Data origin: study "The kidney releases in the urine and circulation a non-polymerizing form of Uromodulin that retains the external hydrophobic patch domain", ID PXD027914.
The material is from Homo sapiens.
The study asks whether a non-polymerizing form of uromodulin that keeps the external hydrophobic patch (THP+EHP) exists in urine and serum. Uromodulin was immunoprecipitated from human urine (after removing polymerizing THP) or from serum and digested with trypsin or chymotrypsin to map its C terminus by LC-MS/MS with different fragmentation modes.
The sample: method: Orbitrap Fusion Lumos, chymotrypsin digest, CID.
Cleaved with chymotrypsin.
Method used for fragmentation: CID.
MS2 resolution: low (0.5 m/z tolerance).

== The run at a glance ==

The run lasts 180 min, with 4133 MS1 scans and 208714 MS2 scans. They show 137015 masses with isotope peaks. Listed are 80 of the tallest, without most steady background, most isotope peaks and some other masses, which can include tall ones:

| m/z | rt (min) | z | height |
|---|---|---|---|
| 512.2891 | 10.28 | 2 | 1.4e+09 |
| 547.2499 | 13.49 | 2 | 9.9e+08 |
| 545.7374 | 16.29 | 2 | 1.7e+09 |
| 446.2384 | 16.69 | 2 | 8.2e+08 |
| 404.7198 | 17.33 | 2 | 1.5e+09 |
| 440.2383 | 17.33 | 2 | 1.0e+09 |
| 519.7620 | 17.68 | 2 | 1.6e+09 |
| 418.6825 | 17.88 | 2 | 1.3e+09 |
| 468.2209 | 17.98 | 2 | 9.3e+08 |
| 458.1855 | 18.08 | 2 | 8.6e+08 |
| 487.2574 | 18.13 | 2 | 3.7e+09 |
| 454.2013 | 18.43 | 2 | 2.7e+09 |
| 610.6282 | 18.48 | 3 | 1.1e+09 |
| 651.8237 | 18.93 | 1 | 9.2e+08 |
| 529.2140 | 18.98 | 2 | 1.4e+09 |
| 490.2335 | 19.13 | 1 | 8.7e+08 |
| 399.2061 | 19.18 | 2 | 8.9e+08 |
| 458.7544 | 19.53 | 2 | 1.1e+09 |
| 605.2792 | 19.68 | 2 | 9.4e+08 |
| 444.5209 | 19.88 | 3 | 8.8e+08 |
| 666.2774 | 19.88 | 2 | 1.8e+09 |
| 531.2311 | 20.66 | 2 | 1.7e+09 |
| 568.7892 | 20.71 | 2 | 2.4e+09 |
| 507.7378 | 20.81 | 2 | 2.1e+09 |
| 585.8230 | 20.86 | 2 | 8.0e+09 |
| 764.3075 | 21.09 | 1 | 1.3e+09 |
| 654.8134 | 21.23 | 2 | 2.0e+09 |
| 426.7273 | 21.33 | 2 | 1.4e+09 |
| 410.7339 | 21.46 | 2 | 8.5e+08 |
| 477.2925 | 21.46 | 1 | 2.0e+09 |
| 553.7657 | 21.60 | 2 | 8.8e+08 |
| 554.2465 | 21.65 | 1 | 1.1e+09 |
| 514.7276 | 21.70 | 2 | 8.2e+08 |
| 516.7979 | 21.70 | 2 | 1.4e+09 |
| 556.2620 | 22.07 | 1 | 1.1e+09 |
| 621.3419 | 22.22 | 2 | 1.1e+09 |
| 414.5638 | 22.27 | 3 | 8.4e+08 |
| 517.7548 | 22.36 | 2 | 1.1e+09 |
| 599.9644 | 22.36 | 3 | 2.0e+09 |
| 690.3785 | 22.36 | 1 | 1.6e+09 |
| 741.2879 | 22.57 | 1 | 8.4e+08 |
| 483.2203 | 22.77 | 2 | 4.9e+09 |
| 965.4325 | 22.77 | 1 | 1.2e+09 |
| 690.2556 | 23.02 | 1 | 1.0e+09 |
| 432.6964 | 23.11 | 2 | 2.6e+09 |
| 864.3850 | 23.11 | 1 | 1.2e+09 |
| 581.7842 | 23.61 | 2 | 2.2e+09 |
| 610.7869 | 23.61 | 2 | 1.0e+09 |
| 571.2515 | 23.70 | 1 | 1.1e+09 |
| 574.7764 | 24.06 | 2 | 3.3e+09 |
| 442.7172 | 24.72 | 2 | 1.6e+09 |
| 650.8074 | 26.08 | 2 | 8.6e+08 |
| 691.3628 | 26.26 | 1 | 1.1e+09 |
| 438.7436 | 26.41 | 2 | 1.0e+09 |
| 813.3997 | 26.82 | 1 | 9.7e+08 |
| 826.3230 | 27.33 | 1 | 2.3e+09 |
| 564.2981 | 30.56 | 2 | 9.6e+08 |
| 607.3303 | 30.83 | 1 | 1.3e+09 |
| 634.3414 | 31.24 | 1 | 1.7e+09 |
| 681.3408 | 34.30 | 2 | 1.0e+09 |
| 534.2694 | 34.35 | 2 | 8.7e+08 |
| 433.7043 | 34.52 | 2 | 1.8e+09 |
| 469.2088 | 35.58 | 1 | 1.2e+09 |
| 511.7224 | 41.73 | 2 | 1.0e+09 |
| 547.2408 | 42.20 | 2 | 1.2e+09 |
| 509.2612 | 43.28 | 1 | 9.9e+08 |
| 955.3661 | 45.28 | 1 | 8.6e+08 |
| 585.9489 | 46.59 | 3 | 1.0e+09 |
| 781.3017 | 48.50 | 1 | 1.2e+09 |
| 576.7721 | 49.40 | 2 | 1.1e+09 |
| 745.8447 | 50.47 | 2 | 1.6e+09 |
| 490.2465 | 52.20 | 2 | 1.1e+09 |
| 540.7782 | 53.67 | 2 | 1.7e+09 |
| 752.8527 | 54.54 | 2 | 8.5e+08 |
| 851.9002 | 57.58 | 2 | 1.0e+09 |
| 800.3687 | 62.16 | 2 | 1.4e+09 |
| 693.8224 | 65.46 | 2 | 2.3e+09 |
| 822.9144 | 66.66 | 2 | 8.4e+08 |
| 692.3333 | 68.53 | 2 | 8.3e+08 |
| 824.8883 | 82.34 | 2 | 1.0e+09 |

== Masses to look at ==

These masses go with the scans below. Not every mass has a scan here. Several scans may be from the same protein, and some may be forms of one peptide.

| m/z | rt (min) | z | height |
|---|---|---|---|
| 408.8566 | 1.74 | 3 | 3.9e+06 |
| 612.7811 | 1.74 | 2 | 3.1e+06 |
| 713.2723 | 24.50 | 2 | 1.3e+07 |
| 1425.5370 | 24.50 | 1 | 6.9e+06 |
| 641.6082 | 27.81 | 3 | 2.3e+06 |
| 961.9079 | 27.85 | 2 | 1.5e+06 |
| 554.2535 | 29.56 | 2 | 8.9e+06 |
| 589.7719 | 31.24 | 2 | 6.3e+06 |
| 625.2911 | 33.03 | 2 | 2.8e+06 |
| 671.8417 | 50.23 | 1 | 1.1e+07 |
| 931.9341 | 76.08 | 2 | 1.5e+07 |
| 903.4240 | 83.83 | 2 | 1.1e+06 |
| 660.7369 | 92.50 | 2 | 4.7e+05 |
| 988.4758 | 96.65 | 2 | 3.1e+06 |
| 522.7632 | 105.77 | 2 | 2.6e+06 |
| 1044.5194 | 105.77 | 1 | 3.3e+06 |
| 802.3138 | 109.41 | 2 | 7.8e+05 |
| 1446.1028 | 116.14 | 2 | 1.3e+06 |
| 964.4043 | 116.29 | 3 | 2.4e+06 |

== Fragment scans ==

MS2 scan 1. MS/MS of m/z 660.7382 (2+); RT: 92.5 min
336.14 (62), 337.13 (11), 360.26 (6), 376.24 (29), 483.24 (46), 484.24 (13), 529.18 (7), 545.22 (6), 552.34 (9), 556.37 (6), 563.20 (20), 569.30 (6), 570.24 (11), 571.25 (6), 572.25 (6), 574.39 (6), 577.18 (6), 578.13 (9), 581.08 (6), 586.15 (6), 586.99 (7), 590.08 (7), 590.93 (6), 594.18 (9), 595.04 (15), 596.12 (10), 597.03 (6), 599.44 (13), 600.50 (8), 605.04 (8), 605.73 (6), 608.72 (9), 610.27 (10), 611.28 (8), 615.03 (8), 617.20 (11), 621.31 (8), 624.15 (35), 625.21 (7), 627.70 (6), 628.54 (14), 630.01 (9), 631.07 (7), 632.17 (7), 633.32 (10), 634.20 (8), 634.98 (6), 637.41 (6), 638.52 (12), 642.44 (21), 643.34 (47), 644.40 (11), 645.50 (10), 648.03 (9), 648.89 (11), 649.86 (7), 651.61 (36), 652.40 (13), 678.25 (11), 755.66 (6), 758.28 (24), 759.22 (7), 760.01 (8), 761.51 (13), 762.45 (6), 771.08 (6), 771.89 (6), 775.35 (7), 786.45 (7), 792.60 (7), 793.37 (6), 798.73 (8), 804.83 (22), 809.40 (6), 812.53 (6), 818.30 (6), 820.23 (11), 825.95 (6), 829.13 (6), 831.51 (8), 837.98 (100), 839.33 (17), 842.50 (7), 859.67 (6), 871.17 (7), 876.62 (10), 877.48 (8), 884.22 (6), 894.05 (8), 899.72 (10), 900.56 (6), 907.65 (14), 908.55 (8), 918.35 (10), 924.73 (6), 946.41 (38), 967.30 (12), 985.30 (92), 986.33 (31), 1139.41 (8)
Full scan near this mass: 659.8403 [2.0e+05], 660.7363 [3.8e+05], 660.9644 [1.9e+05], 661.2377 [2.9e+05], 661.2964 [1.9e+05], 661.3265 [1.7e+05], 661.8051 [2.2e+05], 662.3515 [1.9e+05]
Candidate sequences: {"SWEC[Carbamidomethyl]DC[Carbamidomethyl]FPGY": "99%"}
Source protein: Pro-epidermal growth factor (EGF, P01133)
Ion assignments:
985.30: b7
336.14: y3
643.34: y5
483.24: y4
651.61: precursor-H2O²⁺
986.33: b7+i
758.28: y6
563.20: b4
484.24: y4+i
967.30: b7-H2O
820.23: b6-H2O
678.25: b5
644.40: y5+i
918.35: y7
1139.41: b9
759.22: y6+i
545.22: b4-H2O

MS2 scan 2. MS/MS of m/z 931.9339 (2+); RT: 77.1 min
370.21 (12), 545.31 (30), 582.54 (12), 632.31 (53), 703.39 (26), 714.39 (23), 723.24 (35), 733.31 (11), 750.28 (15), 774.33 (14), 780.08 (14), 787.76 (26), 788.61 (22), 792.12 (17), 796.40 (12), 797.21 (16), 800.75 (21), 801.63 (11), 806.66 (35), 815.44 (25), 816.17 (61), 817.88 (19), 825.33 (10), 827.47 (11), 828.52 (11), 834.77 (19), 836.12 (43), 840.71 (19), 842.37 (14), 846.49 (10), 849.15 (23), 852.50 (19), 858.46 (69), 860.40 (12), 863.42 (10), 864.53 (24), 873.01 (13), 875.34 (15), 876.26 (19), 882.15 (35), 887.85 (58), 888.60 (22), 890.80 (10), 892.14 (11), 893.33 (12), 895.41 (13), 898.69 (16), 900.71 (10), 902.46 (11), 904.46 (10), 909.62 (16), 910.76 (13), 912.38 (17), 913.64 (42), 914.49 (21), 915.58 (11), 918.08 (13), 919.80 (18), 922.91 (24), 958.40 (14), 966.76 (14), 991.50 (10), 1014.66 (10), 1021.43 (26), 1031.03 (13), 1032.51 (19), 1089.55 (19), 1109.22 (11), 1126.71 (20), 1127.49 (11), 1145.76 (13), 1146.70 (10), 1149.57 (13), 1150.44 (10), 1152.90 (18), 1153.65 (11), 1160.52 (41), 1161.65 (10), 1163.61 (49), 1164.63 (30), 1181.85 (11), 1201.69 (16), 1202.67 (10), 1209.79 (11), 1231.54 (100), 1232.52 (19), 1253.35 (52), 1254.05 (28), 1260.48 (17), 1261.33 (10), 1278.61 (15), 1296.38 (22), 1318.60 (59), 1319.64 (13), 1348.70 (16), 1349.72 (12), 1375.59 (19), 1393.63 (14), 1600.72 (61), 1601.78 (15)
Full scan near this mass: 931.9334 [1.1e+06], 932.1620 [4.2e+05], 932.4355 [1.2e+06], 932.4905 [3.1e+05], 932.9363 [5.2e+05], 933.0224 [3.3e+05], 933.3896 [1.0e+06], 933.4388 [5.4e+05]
Candidate sequences: {"DLQLDEKSC[Carbamidomethyl]AASGPQPF": "99%"}
Source protein: Pro-epidermal growth factor (EGF, P01133)
Ion assignments:
1231.54: b11
1600.72: b15
1318.60: b12
632.31: y6
1160.52: b10
545.31: y5
703.39: y7
1021.43: y10
922.91: precursor-H2O²⁺
714.39: b6
817.88: y15²⁺
1232.52: b11+i
1089.55: b9
1375.59: b13
1278.61: y12
1601.78: b15+i
774.33: y8
1393.63: y13
842.37: b7
1319.64: b12+i
1149.57: y11
1161.65: b10+i
825.33: b7-NH3
1150.44: y11+i

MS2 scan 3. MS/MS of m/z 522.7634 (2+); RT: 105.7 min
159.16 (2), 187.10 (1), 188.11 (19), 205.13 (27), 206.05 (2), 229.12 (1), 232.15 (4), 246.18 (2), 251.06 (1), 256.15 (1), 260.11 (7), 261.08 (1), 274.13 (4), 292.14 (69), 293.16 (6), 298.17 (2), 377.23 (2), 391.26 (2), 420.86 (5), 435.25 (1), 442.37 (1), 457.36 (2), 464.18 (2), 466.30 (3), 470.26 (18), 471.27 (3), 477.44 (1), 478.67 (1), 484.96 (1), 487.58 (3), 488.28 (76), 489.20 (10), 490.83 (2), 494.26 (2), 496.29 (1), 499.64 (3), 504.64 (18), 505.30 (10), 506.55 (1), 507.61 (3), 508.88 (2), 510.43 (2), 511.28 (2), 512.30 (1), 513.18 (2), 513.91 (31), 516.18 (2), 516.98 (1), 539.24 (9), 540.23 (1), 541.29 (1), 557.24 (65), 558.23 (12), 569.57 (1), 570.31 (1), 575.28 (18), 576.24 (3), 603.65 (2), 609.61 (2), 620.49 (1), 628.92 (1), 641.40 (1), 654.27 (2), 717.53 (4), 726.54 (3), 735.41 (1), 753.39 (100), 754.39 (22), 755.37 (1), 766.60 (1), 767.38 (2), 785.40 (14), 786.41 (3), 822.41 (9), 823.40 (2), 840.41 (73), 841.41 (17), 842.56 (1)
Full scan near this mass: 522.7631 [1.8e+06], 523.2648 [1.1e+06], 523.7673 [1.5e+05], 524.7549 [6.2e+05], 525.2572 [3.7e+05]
Candidate sequences: {"C[Carbamidomethyl]VPLSPVSW": "99%"}
Source protein: Pro-epidermal growth factor (EGF, P01133)
Ion assignments:
753.39: b7
488.28: y4
840.41: b8
292.14: y2
557.24: b5
513.91: precursor-H2O²⁺
205.13: y1
754.39: b7+i
188.11: y1-NH3
470.26: b4
575.28: y5
841.41: b8+i
785.40: y7
558.23: b5+i
489.20: y4+i
539.24: b5-H2O
822.41: b8-H2O
260.11: b2
232.15: a2
274.13: y2-H2O
786.41: y7+i
576.24: y5+i
471.27: b4+i
159.16: immonium W
823.40: b8-H2O+i
540.23: b5-H2O+i

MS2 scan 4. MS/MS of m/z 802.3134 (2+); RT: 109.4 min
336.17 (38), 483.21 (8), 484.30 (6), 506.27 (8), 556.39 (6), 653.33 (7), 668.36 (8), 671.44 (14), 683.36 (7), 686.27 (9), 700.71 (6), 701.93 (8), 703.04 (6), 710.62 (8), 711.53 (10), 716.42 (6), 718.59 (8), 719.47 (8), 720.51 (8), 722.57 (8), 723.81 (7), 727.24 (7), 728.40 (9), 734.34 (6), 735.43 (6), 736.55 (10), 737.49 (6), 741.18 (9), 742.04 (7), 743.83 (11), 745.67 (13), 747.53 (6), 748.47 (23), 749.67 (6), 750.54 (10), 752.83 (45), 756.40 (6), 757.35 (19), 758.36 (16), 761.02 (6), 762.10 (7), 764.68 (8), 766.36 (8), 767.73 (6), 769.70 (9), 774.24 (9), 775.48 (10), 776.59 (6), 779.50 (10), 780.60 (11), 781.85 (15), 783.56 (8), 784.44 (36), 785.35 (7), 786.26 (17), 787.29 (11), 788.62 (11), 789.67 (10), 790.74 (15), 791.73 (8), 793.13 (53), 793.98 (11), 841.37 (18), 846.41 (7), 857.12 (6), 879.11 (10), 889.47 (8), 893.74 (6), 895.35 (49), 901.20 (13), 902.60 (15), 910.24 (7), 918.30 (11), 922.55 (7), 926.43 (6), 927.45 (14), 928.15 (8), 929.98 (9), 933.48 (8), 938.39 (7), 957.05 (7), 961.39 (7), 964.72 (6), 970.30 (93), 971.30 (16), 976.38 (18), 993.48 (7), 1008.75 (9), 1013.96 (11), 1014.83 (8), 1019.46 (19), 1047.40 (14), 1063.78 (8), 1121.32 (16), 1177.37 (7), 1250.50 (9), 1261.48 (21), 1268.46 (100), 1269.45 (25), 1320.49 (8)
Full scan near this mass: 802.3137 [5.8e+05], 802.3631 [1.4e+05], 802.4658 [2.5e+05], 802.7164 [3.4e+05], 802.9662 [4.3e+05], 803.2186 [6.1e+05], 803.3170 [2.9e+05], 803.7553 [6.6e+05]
Against scan 1, the neutral mass is about 283.15 Da heavier. Shared peaks include scan 1's y3, y4 and y7. Shifted by that mass: scan 1's b4 to 846.41 (b7 here), b5 to 961.39 (b8 here), b7 to 1268.46 (b10 here).
Candidate sequences: {"SPVSWEC[Carbamidomethyl]DC[Carbamidomethyl]FPGY": "99%"}
Source protein: Pro-epidermal growth factor (EGF, P01133)
Ion assignments:
1268.46: b10
793.13: precursor-H2O²⁺
336.17: y3
1269.45: b10+i
1121.32: b9
1047.40: y8
918.30: y7
1250.50: b10-H2O
686.27: b6
1320.49: y10
483.21: y4
668.36: b6-H2O
961.39: b8
846.41: b7

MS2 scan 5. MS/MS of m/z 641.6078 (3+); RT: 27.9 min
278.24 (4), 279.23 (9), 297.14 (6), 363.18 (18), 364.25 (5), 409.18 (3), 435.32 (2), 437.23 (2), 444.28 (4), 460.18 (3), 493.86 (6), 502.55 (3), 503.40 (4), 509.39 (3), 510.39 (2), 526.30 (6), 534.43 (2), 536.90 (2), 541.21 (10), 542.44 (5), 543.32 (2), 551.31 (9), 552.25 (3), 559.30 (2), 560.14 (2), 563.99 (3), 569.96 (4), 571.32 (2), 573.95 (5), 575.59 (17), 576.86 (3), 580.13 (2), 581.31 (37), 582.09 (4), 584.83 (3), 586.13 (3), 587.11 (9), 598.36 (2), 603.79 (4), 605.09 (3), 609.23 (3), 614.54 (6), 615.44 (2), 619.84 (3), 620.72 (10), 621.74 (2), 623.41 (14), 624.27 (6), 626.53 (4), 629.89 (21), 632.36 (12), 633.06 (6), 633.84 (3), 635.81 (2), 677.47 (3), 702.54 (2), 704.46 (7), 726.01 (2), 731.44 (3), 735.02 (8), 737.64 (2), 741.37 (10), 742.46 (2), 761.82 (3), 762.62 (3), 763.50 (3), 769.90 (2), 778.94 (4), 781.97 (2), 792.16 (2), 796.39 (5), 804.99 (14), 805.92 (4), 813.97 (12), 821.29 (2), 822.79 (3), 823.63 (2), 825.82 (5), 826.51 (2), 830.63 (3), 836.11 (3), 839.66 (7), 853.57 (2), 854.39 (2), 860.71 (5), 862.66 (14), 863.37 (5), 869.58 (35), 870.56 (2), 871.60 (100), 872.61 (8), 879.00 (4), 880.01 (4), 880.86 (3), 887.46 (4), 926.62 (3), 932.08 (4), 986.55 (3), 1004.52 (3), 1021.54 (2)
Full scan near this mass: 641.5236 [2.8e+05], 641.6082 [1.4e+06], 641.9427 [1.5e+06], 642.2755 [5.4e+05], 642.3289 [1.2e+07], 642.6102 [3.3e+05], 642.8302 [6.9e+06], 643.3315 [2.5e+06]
Candidate sequences: {"ANSQDIRHM[Oxidation]HFDGTDY": "99%"}
Source protein: Pro-epidermal growth factor (EGF, P01133)
Ion assignments:
871.60: b15²⁺
581.31: b15³⁺
869.58: y14²⁺
862.66: b15-H2O²⁺
804.99: b14-H2O²⁺
813.97: b14²⁺
279.23: y2-H2O
551.31: y13³⁺
735.02: b12²⁺
297.14: y2

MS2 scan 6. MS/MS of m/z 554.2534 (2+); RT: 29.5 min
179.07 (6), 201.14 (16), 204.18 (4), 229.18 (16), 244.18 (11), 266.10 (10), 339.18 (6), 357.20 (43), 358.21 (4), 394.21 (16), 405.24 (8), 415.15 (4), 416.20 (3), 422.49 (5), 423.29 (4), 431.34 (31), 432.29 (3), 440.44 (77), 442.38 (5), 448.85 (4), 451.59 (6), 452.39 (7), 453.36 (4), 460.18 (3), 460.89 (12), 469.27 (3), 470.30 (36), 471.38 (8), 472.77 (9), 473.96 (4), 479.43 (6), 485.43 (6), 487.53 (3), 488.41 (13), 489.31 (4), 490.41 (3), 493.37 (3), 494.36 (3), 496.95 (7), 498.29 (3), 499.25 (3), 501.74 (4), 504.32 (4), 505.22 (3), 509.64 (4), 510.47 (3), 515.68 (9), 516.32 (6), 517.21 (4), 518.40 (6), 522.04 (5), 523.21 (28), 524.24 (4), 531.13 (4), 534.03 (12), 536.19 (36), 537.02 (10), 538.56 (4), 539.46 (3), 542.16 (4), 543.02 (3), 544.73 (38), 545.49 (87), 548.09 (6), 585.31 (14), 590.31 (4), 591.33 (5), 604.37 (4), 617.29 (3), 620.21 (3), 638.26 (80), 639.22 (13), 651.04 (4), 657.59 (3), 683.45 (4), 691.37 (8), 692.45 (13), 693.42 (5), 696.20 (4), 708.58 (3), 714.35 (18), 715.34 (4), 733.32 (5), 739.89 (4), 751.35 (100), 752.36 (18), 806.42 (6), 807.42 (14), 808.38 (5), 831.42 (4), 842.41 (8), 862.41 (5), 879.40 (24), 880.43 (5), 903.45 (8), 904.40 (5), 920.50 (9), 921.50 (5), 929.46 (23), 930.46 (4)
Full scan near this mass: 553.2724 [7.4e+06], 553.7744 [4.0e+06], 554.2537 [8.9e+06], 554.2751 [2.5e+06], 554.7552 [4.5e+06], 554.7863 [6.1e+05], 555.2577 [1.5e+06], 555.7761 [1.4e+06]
Against scan 2, the neutral mass is about 755.36 Da lighter. Shared peaks include that scan's b6 and b7. Moved by the same mass, divided by the ion's charge: that scan's y10 to 266.10 (y2 here), y11 to 394.21 (y3 here), y12 to 523.21 (y4 here), y13 to 638.26 (y5 here), y15²⁺ to 440.44 (y7²⁺ here).
Candidate sequences: {"DLQLDEKSC[Carbamidomethyl]": "99%"}
Source protein: Pro-epidermal growth factor (EGF, P01133)
Ion assignments:
751.35: y6
545.49: precursor-H2O²⁺
638.26: y5
440.44: y7²⁺
357.20: b3
470.30: b4
431.34: y7-H2O²⁺
523.21: y4
879.40: y7
929.46: b8
714.35: b6
752.36: y6+i
229.18: b2
201.14: a2
394.21: y3
585.31: b5
639.22: y5+i
266.10: y2
842.41: b7
471.38: b4+i
179.07: y1
339.18: b3-H2O
733.32: y6-H2O
862.41: y7-NH3
880.43: y7+i
524.24: y4+i
930.46: b8+i
715.34: b6+i
358.21: b3+i
620.21: y5-H2O

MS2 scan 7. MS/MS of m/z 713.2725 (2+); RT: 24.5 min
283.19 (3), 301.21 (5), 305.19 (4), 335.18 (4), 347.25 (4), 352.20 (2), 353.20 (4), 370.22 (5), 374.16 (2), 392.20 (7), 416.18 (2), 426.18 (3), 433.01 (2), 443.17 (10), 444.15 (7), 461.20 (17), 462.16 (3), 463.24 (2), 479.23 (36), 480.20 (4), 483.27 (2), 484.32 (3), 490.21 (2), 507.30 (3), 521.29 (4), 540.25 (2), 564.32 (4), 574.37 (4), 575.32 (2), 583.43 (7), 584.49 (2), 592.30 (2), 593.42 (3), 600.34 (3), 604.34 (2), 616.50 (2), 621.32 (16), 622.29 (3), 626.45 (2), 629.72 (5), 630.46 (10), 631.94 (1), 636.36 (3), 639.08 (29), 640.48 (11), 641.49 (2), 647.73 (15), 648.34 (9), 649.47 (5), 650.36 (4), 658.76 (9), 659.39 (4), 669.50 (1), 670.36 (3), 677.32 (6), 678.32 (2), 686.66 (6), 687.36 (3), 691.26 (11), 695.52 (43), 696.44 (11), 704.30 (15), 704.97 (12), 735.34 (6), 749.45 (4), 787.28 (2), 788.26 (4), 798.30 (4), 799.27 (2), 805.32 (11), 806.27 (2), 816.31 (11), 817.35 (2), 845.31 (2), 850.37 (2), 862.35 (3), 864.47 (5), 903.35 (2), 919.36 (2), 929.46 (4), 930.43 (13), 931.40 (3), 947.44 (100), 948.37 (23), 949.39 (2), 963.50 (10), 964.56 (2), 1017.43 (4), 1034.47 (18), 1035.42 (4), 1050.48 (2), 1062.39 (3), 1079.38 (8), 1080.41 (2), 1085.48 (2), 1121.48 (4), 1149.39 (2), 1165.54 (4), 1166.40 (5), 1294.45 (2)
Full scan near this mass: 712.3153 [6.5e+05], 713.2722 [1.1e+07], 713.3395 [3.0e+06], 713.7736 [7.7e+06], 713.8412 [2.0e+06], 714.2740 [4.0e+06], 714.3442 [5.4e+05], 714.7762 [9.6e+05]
Candidate sequences: {"SGC[Carbamidomethyl]SSPDNGGC[Carbamidomethyl]SQL": "99%"}
Source protein: Pro-epidermal growth factor (EGF, P01133)
Ion assignments:
947.44: y9
479.23: b5
948.37: y9+i
1034.47: y10
461.20: b5-H2O
621.32: y6
704.30: precursor-H2O²⁺
930.43: y9-NH3
805.32: b8
691.26: b7
1079.38: b11
392.20: b4
735.34: y7
1166.40: b12
1017.43: y10-NH3
1035.42: y10+i
788.26: b8-NH3
929.46: y9-H2O
305.19: b3
564.32: y5
1121.48: y11
480.20: b5+i
347.25: y3
862.35: b9
622.29: y6+i
931.40: y9-NH3+i
1062.39: b11-NH3
462.16: b5-H2O+i
507.30: y4
787.28: b8-H2O
490.21: y4-NH3
1080.41: b11+i
919.36: b10
806.27: b8+i
1294.45: b13
374.16: b4-H2O

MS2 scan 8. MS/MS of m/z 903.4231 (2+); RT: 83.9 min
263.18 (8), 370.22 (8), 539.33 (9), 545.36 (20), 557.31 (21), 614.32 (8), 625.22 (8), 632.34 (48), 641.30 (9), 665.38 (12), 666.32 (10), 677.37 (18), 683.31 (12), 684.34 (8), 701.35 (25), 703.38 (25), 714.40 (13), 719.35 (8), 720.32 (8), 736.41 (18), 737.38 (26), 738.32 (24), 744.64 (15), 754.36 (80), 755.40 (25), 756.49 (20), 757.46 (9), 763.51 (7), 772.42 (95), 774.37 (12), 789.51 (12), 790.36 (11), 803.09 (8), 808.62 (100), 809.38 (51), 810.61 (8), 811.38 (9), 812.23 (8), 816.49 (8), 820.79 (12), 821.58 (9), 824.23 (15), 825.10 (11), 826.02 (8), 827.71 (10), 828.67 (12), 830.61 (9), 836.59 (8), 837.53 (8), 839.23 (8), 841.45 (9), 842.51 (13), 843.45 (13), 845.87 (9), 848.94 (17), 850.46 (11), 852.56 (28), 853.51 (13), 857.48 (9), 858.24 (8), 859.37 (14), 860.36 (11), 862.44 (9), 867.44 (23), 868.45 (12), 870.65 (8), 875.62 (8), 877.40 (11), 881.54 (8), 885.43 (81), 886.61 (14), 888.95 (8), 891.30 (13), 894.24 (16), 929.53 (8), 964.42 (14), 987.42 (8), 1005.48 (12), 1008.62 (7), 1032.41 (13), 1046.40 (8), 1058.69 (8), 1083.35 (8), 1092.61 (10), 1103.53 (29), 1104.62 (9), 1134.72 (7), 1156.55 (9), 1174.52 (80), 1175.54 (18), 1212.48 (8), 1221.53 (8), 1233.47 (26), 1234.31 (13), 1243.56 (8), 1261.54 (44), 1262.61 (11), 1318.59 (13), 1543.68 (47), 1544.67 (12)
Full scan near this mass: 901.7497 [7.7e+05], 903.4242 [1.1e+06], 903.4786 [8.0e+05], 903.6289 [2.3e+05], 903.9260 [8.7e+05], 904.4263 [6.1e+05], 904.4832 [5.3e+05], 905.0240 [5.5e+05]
Compared with scan 2, this peptide measures about 57.02 Da lighter. Recurring here: that scan's b6, b7, y5, y6, y7 and y8. Moved by the same mass: scan 2's b9 to 1032.41, b10 to 1103.53, b11 to 1174.52, b12 to 1261.54, b13 to 1318.59.
Candidate sequences: {"DLQLDEKSCAASGPQPF": "99%"}
Source protein: Pro-epidermal growth factor (EGF, P01133)
Ion assignments:
772.42: b15²⁺
1174.52: b11
632.34: y6
1543.68: b15
1261.54: b12
1103.53: b10
703.38: y7
557.31: a5
545.36: y5
1175.54: b11+i
859.37: y9-H2O
964.42: y10
1318.59: b13
842.51: b7
1032.41: b9
714.40: b6
774.37: y8
1544.67: b15+i
789.51: y15²⁺
1262.61: b12+i
877.40: y9
1092.61: y11
1104.62: b10+i
1156.55: b11-H2O
1221.53: y12
614.32: y6-H2O
929.53: b8
263.18: y2
1243.56: b12-H2O
763.51: b15-H2O²⁺

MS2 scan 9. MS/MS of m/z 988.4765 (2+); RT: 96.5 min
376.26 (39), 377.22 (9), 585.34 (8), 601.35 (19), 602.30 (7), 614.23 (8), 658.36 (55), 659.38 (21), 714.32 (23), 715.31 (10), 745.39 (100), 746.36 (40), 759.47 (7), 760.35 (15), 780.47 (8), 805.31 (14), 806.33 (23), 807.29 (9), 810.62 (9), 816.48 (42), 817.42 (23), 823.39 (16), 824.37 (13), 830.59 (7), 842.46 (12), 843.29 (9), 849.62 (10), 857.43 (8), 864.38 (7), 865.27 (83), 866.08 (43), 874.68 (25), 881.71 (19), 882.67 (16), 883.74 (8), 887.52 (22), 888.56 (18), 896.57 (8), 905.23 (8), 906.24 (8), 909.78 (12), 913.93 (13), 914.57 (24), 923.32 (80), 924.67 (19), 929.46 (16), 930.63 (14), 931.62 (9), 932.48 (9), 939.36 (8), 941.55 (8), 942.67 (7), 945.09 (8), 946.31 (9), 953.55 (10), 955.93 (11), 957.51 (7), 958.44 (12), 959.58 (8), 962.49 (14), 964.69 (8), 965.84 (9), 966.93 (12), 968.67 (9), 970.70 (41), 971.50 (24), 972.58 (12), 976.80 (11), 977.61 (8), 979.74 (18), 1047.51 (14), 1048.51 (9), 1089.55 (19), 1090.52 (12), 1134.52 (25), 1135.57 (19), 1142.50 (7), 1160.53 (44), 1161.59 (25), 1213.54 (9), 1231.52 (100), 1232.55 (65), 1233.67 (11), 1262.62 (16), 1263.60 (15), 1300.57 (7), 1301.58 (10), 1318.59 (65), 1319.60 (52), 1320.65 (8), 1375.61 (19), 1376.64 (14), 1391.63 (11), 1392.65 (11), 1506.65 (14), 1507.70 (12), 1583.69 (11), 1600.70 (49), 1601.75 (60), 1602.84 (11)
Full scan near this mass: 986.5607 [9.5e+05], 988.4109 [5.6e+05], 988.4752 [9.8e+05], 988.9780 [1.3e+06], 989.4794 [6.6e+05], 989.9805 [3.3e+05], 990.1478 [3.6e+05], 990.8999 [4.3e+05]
Relative to scan 2, this peptide measures about 113.09 Da heavier. The peaks in common include scan 2's b6, b7, b9, b10, b11, b12, b13 and b15. Shifted by that mass: scan 2's y5 to 658.36 (y6 here), y6 to 745.39 (y7 here), y7 to 816.48 (y8 here), y8 to 887.52 (y9 here), y10 to 1134.52 (y11 here).
Candidate sequences: {"DLQLDEKSC[Carbamidomethyl]AASGPQPFL": "99%"}
Source protein: Pro-epidermal growth factor (EGF, P01133)
Ion assignments:
745.39: y7
1231.52: b11
1318.59: b12
1232.55: b11+i
658.36: y6
1319.60: b12+i
1600.70: b15
1160.53: b10
816.48: y8
746.36: y7+i
376.26: y3
1161.59: b10+i
1134.52: y11
817.42: y8+i
714.32: b6
887.52: y9
659.38: y6+i
1089.55: b9
601.35: y5
1135.57: y11+i
1375.61: b13
979.74: precursor-H2O²⁺
929.46: b8
1262.62: y12
1263.60: y12+i
1047.51: y10
1376.64: b13+i
1506.65: y14
1507.70: y14+i
842.46: b7
1090.52: b9+i
1583.69: b15-NH3
1392.65: y13+i
1391.63: y13
715.31: b6+i
1301.58: b12-NH3
1048.51: y10+i
1213.54: b11-H2O
377.22: y3+i
810.62: y15²⁺
585.34: b5
1300.57: b12-H2O
602.30: y5+i
1142.50: b10-H2O

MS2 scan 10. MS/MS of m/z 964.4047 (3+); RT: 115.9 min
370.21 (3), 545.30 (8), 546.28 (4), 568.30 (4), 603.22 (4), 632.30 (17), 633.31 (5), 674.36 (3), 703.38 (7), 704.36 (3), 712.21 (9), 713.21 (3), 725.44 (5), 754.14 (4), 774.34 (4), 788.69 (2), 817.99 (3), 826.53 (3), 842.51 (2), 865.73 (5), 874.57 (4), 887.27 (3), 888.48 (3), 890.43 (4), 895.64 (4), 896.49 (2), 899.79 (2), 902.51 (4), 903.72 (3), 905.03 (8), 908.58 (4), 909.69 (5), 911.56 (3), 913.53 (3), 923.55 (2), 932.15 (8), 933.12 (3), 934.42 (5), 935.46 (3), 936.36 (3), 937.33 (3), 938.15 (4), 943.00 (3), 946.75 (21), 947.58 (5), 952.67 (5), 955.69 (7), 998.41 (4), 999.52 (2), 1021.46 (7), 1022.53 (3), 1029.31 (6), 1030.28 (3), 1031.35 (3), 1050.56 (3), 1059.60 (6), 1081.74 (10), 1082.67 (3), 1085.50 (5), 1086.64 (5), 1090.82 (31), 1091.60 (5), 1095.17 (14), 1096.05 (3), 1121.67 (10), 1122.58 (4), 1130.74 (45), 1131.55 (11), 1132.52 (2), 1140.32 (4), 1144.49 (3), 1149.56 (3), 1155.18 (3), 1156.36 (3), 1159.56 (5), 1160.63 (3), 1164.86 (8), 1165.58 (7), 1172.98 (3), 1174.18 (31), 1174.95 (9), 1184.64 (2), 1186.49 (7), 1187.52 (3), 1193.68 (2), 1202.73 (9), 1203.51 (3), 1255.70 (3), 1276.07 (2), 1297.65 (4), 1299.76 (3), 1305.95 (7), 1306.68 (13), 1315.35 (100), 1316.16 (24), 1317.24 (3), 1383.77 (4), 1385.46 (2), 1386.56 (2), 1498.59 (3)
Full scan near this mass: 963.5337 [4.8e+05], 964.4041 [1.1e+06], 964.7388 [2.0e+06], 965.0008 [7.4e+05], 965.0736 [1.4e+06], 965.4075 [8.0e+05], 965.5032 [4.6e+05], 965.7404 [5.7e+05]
Compared with scan 2, this peptide measures about 1028.34 Da heavier. The peaks in common include that scan's y5, y6, y7, y8, y10, y11 and y15²⁺.
Candidate sequences: {"EC[Carbamidomethyl]DC[Carbamidomethyl]FPGYDLQLDEKSC[Carbamidomethyl]AASGPQPF": "99%"}
Source protein: Pro-epidermal growth factor (EGF, P01133)
Ion assignments:
1315.35: b23²⁺
1130.74: b19²⁺
1090.82: y20²⁺
1174.18: b20²⁺
632.30: y6
1095.17: b18²⁺
1081.74: y20-H2O²⁺
1121.67: b19-H2O²⁺
712.21: b5
1202.73: b21²⁺
932.15: y17²⁺
545.30: y5
703.38: y7
1021.46: y10
1029.31: b8
633.31: y6+i
934.42: y9
546.28: y5+i
774.34: y8
874.57: y16²⁺
935.46: y9+i
713.21: b5+i
817.99: y15²⁺
1022.53: y10+i
1149.56: y11
1030.28: b8+i
1498.59: b12
704.36: y7+i
1385.46: b11
1386.56: b11+i

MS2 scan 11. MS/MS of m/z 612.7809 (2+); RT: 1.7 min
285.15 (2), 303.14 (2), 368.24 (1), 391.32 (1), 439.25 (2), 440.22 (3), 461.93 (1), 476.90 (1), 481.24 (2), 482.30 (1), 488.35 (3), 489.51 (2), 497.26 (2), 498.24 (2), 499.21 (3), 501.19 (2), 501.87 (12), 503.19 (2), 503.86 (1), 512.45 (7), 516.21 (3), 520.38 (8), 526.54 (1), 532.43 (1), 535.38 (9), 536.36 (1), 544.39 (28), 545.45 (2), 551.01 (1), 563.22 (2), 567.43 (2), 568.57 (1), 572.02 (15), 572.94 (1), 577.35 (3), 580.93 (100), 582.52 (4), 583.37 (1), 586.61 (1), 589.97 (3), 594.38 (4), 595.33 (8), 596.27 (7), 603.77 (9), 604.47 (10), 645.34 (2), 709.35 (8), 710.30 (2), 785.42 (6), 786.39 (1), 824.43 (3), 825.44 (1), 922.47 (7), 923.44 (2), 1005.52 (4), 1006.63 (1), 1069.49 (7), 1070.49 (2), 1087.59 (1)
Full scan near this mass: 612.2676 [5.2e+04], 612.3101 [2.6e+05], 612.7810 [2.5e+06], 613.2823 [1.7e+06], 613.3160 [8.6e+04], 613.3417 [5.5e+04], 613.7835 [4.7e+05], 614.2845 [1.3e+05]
Candidate sequences: {"ANSQDIRHM[Oxidation]H": "99%"}
Source protein: Pro-epidermal growth factor (EGF, P01133)
Ion assignments:
535.38: b9²⁺
603.77: precursor-H2O²⁺
520.38: y8²⁺
709.35: y5
1069.49: b9
922.47: b8
596.27: y4
785.42: b7
516.21: b5
440.22: y3
824.43: y6
577.35: y9²⁺
499.21: b5-NH3
710.30: y5+i
1070.49: b9+i
923.44: b8+i
786.39: b7+i
825.44: y6+i

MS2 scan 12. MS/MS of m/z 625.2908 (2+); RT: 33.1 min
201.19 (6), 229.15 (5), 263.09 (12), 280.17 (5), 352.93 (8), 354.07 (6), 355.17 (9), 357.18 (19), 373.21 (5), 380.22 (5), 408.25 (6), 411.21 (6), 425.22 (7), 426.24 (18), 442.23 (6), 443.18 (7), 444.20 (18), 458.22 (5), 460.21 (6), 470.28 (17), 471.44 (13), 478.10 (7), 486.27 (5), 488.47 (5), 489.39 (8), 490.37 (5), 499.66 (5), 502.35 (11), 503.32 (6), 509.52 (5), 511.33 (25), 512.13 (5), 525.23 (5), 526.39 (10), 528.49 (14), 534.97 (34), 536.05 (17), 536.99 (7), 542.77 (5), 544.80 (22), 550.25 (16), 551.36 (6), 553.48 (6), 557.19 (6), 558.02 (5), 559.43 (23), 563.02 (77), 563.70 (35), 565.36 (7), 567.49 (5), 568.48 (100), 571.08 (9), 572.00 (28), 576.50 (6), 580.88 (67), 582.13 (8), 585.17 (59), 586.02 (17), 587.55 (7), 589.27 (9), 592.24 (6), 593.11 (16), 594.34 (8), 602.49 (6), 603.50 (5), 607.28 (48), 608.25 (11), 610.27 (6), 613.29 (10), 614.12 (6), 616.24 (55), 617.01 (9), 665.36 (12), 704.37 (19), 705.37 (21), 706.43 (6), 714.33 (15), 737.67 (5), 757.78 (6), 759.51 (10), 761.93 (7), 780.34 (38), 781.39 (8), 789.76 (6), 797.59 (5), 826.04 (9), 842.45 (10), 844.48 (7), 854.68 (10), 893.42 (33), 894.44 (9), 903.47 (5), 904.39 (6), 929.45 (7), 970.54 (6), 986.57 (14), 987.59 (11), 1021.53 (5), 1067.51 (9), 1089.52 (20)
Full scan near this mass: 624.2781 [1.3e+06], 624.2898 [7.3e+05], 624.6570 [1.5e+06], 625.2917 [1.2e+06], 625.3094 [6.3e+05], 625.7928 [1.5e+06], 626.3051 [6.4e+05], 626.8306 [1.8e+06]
Relative to scan 6, this peptide measures about 142.07 Da heavier. Recurring here: scan 6's b2, b3, b4, b5, b6, b7 and b8. Moved by the same mass: that scan's y2 to 408.25 (y4 here), y4 to 665.36 (y6 here), y5 to 780.34 (y7 here), y6 to 893.42 (y8 here), y7 to 1021.53 (y9 here).
Candidate sequences: {"DLQLDEKSC[Carbamidomethyl]AA": "99%"}
Source protein: Pro-epidermal growth factor (EGF, P01133)
Ion assignments:
580.88: b10²⁺
585.17: b5
616.24: precursor-H2O²⁺
780.34: y7
893.42: y8
511.33: y9²⁺
1089.52: b9
357.18: b3
470.28: b4
586.02: b5+i
714.33: b6
665.36: y6
842.45: b7
894.44: y8+i
781.39: y7+i
929.45: b8
442.23: a4
201.19: a2
408.25: y4
1021.53: y9
229.15: b2

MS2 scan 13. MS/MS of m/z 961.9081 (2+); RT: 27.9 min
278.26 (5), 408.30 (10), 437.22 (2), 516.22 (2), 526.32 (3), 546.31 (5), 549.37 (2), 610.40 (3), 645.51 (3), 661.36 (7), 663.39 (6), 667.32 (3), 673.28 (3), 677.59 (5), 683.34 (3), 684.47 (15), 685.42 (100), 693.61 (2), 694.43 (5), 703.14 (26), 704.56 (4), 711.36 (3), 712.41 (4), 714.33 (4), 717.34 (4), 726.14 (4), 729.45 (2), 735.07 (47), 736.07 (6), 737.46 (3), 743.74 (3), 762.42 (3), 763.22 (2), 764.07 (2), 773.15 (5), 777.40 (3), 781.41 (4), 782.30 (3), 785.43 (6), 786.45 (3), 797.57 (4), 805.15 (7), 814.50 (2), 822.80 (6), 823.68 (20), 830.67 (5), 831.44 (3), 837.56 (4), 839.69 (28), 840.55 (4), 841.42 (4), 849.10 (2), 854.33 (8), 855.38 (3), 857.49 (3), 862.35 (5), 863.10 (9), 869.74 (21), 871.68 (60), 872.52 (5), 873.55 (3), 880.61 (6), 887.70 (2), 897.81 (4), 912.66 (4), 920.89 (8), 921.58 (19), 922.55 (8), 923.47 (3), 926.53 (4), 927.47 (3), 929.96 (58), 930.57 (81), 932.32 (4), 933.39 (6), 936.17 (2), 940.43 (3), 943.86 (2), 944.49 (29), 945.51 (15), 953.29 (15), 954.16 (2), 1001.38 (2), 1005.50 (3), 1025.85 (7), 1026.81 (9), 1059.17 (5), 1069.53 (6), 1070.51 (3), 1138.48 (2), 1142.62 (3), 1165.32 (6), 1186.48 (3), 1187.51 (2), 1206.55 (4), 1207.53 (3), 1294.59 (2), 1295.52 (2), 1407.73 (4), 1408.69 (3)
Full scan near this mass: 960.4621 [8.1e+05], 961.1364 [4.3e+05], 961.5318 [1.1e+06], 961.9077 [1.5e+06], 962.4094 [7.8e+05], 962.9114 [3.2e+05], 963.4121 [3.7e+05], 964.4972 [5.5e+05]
Same neutral mass as scan 5, at another charge and at about the same time. The peaks in common include that scan's b12²⁺, b15²⁺ and y14²⁺.
Candidate sequences: {"ANSQDIRHM[Oxidation]HFDGTDY": "99%"}
Source protein: Pro-epidermal growth factor (EGF, P01133)
Ion assignments:
871.68: b15²⁺
735.07: b12²⁺
869.74: y14²⁺
854.33: y7
785.43: b7
1069.53: b9
1206.55: b10
717.34: y6
1407.73: y11
855.38: y7+i
1408.69: y11+i
1070.51: b9+i
786.45: b7+i
1207.53: b10+i
516.22: b5
437.22: y4-H2O
1294.59: y10
1138.48: y9
1001.38: y8
1295.52: y10+i

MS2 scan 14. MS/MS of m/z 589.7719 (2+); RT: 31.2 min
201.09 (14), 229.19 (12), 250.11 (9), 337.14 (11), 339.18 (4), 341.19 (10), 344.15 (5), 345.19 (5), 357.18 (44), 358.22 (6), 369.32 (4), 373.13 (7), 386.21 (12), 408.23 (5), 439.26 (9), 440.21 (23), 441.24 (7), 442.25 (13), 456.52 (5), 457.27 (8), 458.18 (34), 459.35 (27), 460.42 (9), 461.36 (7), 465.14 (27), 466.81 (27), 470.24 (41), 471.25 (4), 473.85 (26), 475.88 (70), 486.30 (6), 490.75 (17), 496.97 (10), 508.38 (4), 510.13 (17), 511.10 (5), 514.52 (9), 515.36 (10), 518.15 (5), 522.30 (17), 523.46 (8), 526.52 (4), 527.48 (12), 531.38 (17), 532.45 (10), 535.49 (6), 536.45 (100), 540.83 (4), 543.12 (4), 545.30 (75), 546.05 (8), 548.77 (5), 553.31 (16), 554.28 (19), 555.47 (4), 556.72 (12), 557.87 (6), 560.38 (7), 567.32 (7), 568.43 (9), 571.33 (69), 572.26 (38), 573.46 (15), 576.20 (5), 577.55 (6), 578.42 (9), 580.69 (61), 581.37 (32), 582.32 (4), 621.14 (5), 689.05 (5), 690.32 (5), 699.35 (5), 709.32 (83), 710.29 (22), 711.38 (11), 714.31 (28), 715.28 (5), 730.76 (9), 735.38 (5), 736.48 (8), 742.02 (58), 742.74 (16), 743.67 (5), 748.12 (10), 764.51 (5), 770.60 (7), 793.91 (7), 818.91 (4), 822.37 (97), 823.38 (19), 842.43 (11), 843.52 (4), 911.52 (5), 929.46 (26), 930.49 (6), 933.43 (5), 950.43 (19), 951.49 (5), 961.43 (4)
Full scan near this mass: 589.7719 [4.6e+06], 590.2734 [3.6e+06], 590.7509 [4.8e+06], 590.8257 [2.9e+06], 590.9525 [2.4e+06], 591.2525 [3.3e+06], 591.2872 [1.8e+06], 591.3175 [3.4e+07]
Against scan 6, this peptide measures about 71.04 Da heavier. The peaks in common include that scan's b2, b3, b4, b6, b7 and b8. Shifted by that mass: scan 6's y1 to 250.11 (y2 here), y2 to 337.14 (y3 here), y3 to 465.14 (y4 here), y5 to 709.32 (y6 here), y6 to 822.37 (y7 here).
Candidate sequences: {"DLQLDEKSC[Carbamidomethyl]A": "99%"}
Source protein: Pro-epidermal growth factor (EGF, P01133)
Ion assignments:
822.37: y7
709.32: y6
545.30: b9²⁺
475.88: y8²⁺
580.69: precursor-H2O²⁺
357.18: b3
470.24: b4
714.31: b6
465.14: y4
929.46: b8
710.29: y6+i
950.43: y8
823.38: y7+i
201.09: a2
442.25: a4
229.19: b2
337.14: y3
842.43: b7
250.11: y2
567.32: b5-H2O
358.22: b3+i
930.49: b8+i
715.28: b6+i
576.20: y5-H2O
911.52: b8-H2O
951.49: y8+i
933.43: y8-NH3
471.25: b4+i
339.18: b3-H2O
843.52: b7+i

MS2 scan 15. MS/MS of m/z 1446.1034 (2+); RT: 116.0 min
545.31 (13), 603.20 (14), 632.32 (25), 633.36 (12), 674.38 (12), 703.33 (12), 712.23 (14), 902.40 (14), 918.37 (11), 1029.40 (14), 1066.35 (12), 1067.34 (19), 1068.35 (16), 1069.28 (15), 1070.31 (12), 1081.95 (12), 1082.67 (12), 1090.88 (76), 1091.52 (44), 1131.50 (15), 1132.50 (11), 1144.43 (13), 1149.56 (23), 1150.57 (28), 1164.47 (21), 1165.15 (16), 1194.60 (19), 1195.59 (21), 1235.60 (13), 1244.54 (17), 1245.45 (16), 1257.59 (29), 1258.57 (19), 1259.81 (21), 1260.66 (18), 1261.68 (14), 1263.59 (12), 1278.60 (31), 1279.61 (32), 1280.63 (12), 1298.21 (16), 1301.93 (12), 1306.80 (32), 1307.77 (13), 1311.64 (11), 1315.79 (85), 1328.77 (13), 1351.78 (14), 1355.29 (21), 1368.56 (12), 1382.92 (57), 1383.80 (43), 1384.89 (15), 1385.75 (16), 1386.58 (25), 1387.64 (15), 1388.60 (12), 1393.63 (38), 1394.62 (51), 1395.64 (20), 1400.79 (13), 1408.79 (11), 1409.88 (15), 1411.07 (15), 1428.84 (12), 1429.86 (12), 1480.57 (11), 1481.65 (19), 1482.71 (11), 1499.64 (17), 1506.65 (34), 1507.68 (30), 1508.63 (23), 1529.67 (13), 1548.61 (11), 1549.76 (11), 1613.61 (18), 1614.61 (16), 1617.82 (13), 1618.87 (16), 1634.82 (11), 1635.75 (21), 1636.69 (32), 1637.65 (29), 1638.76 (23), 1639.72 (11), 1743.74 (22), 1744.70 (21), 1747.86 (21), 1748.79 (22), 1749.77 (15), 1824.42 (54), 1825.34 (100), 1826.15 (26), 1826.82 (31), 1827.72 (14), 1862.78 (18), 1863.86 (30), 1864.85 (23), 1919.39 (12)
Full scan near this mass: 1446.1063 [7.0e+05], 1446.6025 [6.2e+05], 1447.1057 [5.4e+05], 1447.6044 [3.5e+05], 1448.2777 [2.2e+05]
Same neutral mass as scan 10, in a different charge state and at about the same time. The peaks in common include that scan's b5, b8, y5, y6, y7, y11 and y20²⁺.
Candidate sequences: {"EC[Carbamidomethyl]DC[Carbamidomethyl]FPGYDLQLDEKSC[Carbamidomethyl]AASGPQPF": "99%"}
Source protein: Pro-epidermal growth factor (EGF, P01133)
Ion assignments:
1090.88: y20²⁺
1393.63: y13
1506.65: y14
1278.60: y12
1507.68: y14+i
1257.59: b10
632.32: y6
1149.56: y11
1748.79: y16+i
1747.86: y16
1481.65: b12-NH3
1258.57: b10+i
1862.78: y17
1613.61: b13
1614.61: b13+i
1131.50: y11-H2O
1029.40: b8
712.23: b5
1144.43: b9
545.31: y5
1368.56: b11-NH3
703.33: y7
633.36: y6+i
1482.71: b12-NH3+i
1634.82: y15
1480.57: b12-H2O

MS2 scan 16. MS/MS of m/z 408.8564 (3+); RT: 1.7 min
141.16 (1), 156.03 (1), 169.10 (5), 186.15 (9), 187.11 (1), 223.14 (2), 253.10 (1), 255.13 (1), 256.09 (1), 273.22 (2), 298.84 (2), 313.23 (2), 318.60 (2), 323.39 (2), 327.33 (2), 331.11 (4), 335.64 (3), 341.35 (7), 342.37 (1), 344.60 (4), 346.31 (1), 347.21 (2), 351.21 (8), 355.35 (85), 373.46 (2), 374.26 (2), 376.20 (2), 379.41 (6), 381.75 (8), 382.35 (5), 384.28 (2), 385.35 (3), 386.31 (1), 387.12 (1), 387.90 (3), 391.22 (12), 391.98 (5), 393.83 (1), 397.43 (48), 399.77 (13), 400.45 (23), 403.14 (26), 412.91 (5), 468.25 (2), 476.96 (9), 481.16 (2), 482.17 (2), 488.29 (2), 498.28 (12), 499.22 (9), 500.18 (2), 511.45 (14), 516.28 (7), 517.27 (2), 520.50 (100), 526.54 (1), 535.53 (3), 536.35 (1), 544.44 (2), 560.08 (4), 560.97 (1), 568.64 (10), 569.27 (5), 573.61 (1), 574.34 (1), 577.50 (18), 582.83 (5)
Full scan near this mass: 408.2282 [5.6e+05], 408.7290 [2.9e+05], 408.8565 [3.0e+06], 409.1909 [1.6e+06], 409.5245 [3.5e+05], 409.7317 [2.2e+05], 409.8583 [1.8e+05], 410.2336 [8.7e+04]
The same neutral mass as scan 11, in a different charge state and at about the same time. Shared peaks include scan 11's b5, y8²⁺ and y9²⁺.
Candidate sequences: {"ANSQDIRHM[Oxidation]H": "99%"}
Source protein: Pro-epidermal growth factor (EGF, P01133)
Ion assignments:
520.50: y8²⁺
355.35: y5²⁺
403.14: precursor-H2O³⁺
577.50: y9²⁺
511.45: y8-H2O²⁺
498.28: b5-H2O
476.96: y7²⁺
186.15: b2
516.28: b5
412.91: y6²⁺
169.10: b2-NH3
273.22: b3
517.27: b5+i

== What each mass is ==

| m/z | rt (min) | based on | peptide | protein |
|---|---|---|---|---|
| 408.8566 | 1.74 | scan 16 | ANSQDIRHM[Oxidation]H | EGF |
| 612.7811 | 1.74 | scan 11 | ANSQDIRHM[Oxidation]H | EGF |
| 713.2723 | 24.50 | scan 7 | SGC[Carbamidomethyl]SSPDNGGC[Carbamidomethyl]SQL | EGF |
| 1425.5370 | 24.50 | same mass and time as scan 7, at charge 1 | SGC[Carbamidomethyl]SSPDNGGC[Carbamidomethyl]SQL | EGF |
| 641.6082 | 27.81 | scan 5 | ANSQDIRHM[Oxidation]HFDGTDY | EGF |
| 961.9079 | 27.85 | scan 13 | ANSQDIRHM[Oxidation]HFDGTDY | EGF |
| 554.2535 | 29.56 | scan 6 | DLQLDEKSC[Carbamidomethyl] | EGF |
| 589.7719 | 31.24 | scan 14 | DLQLDEKSC[Carbamidomethyl]A | EGF |
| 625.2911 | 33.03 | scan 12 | DLQLDEKSC[Carbamidomethyl]AA | EGF |
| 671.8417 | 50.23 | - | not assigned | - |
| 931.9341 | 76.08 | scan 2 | DLQLDEKSC[Carbamidomethyl]AASGPQPF | EGF |
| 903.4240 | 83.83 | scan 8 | DLQLDEKSCAASGPQPF | EGF |
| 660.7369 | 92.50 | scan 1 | SWEC[Carbamidomethyl]DC[Carbamidomethyl]FPGY | EGF |
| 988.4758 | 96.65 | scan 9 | DLQLDEKSC[Carbamidomethyl]AASGPQPFL | EGF |
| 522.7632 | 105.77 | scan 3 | C[Carbamidomethyl]VPLSPVSW | EGF |
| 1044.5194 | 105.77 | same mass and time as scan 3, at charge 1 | C[Carbamidomethyl]VPLSPVSW | EGF |
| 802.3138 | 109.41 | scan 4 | SPVSWEC[Carbamidomethyl]DC[Carbamidomethyl]FPGY | EGF |
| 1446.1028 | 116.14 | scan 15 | EC[Carbamidomethyl]DC[Carbamidomethyl]FPGYDLQLDEKSC[Carbamidomethyl]AASGPQPF | EGF |
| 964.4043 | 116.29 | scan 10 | EC[Carbamidomethyl]DC[Carbamidomethyl]FPGYDLQLDEKSC[Carbamidomethyl]AASGPQPF | EGF |

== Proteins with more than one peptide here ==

- Scans 1, 2, 3, 4, 5, 6, 7, 8, 9, 10, 11, 12, 13, 14, 15 and 16: 12 peptides of Pro-epidermal growth factor (EGF, P01133). These scans cover residues 437-485 and 488-503 of its 1207 residues.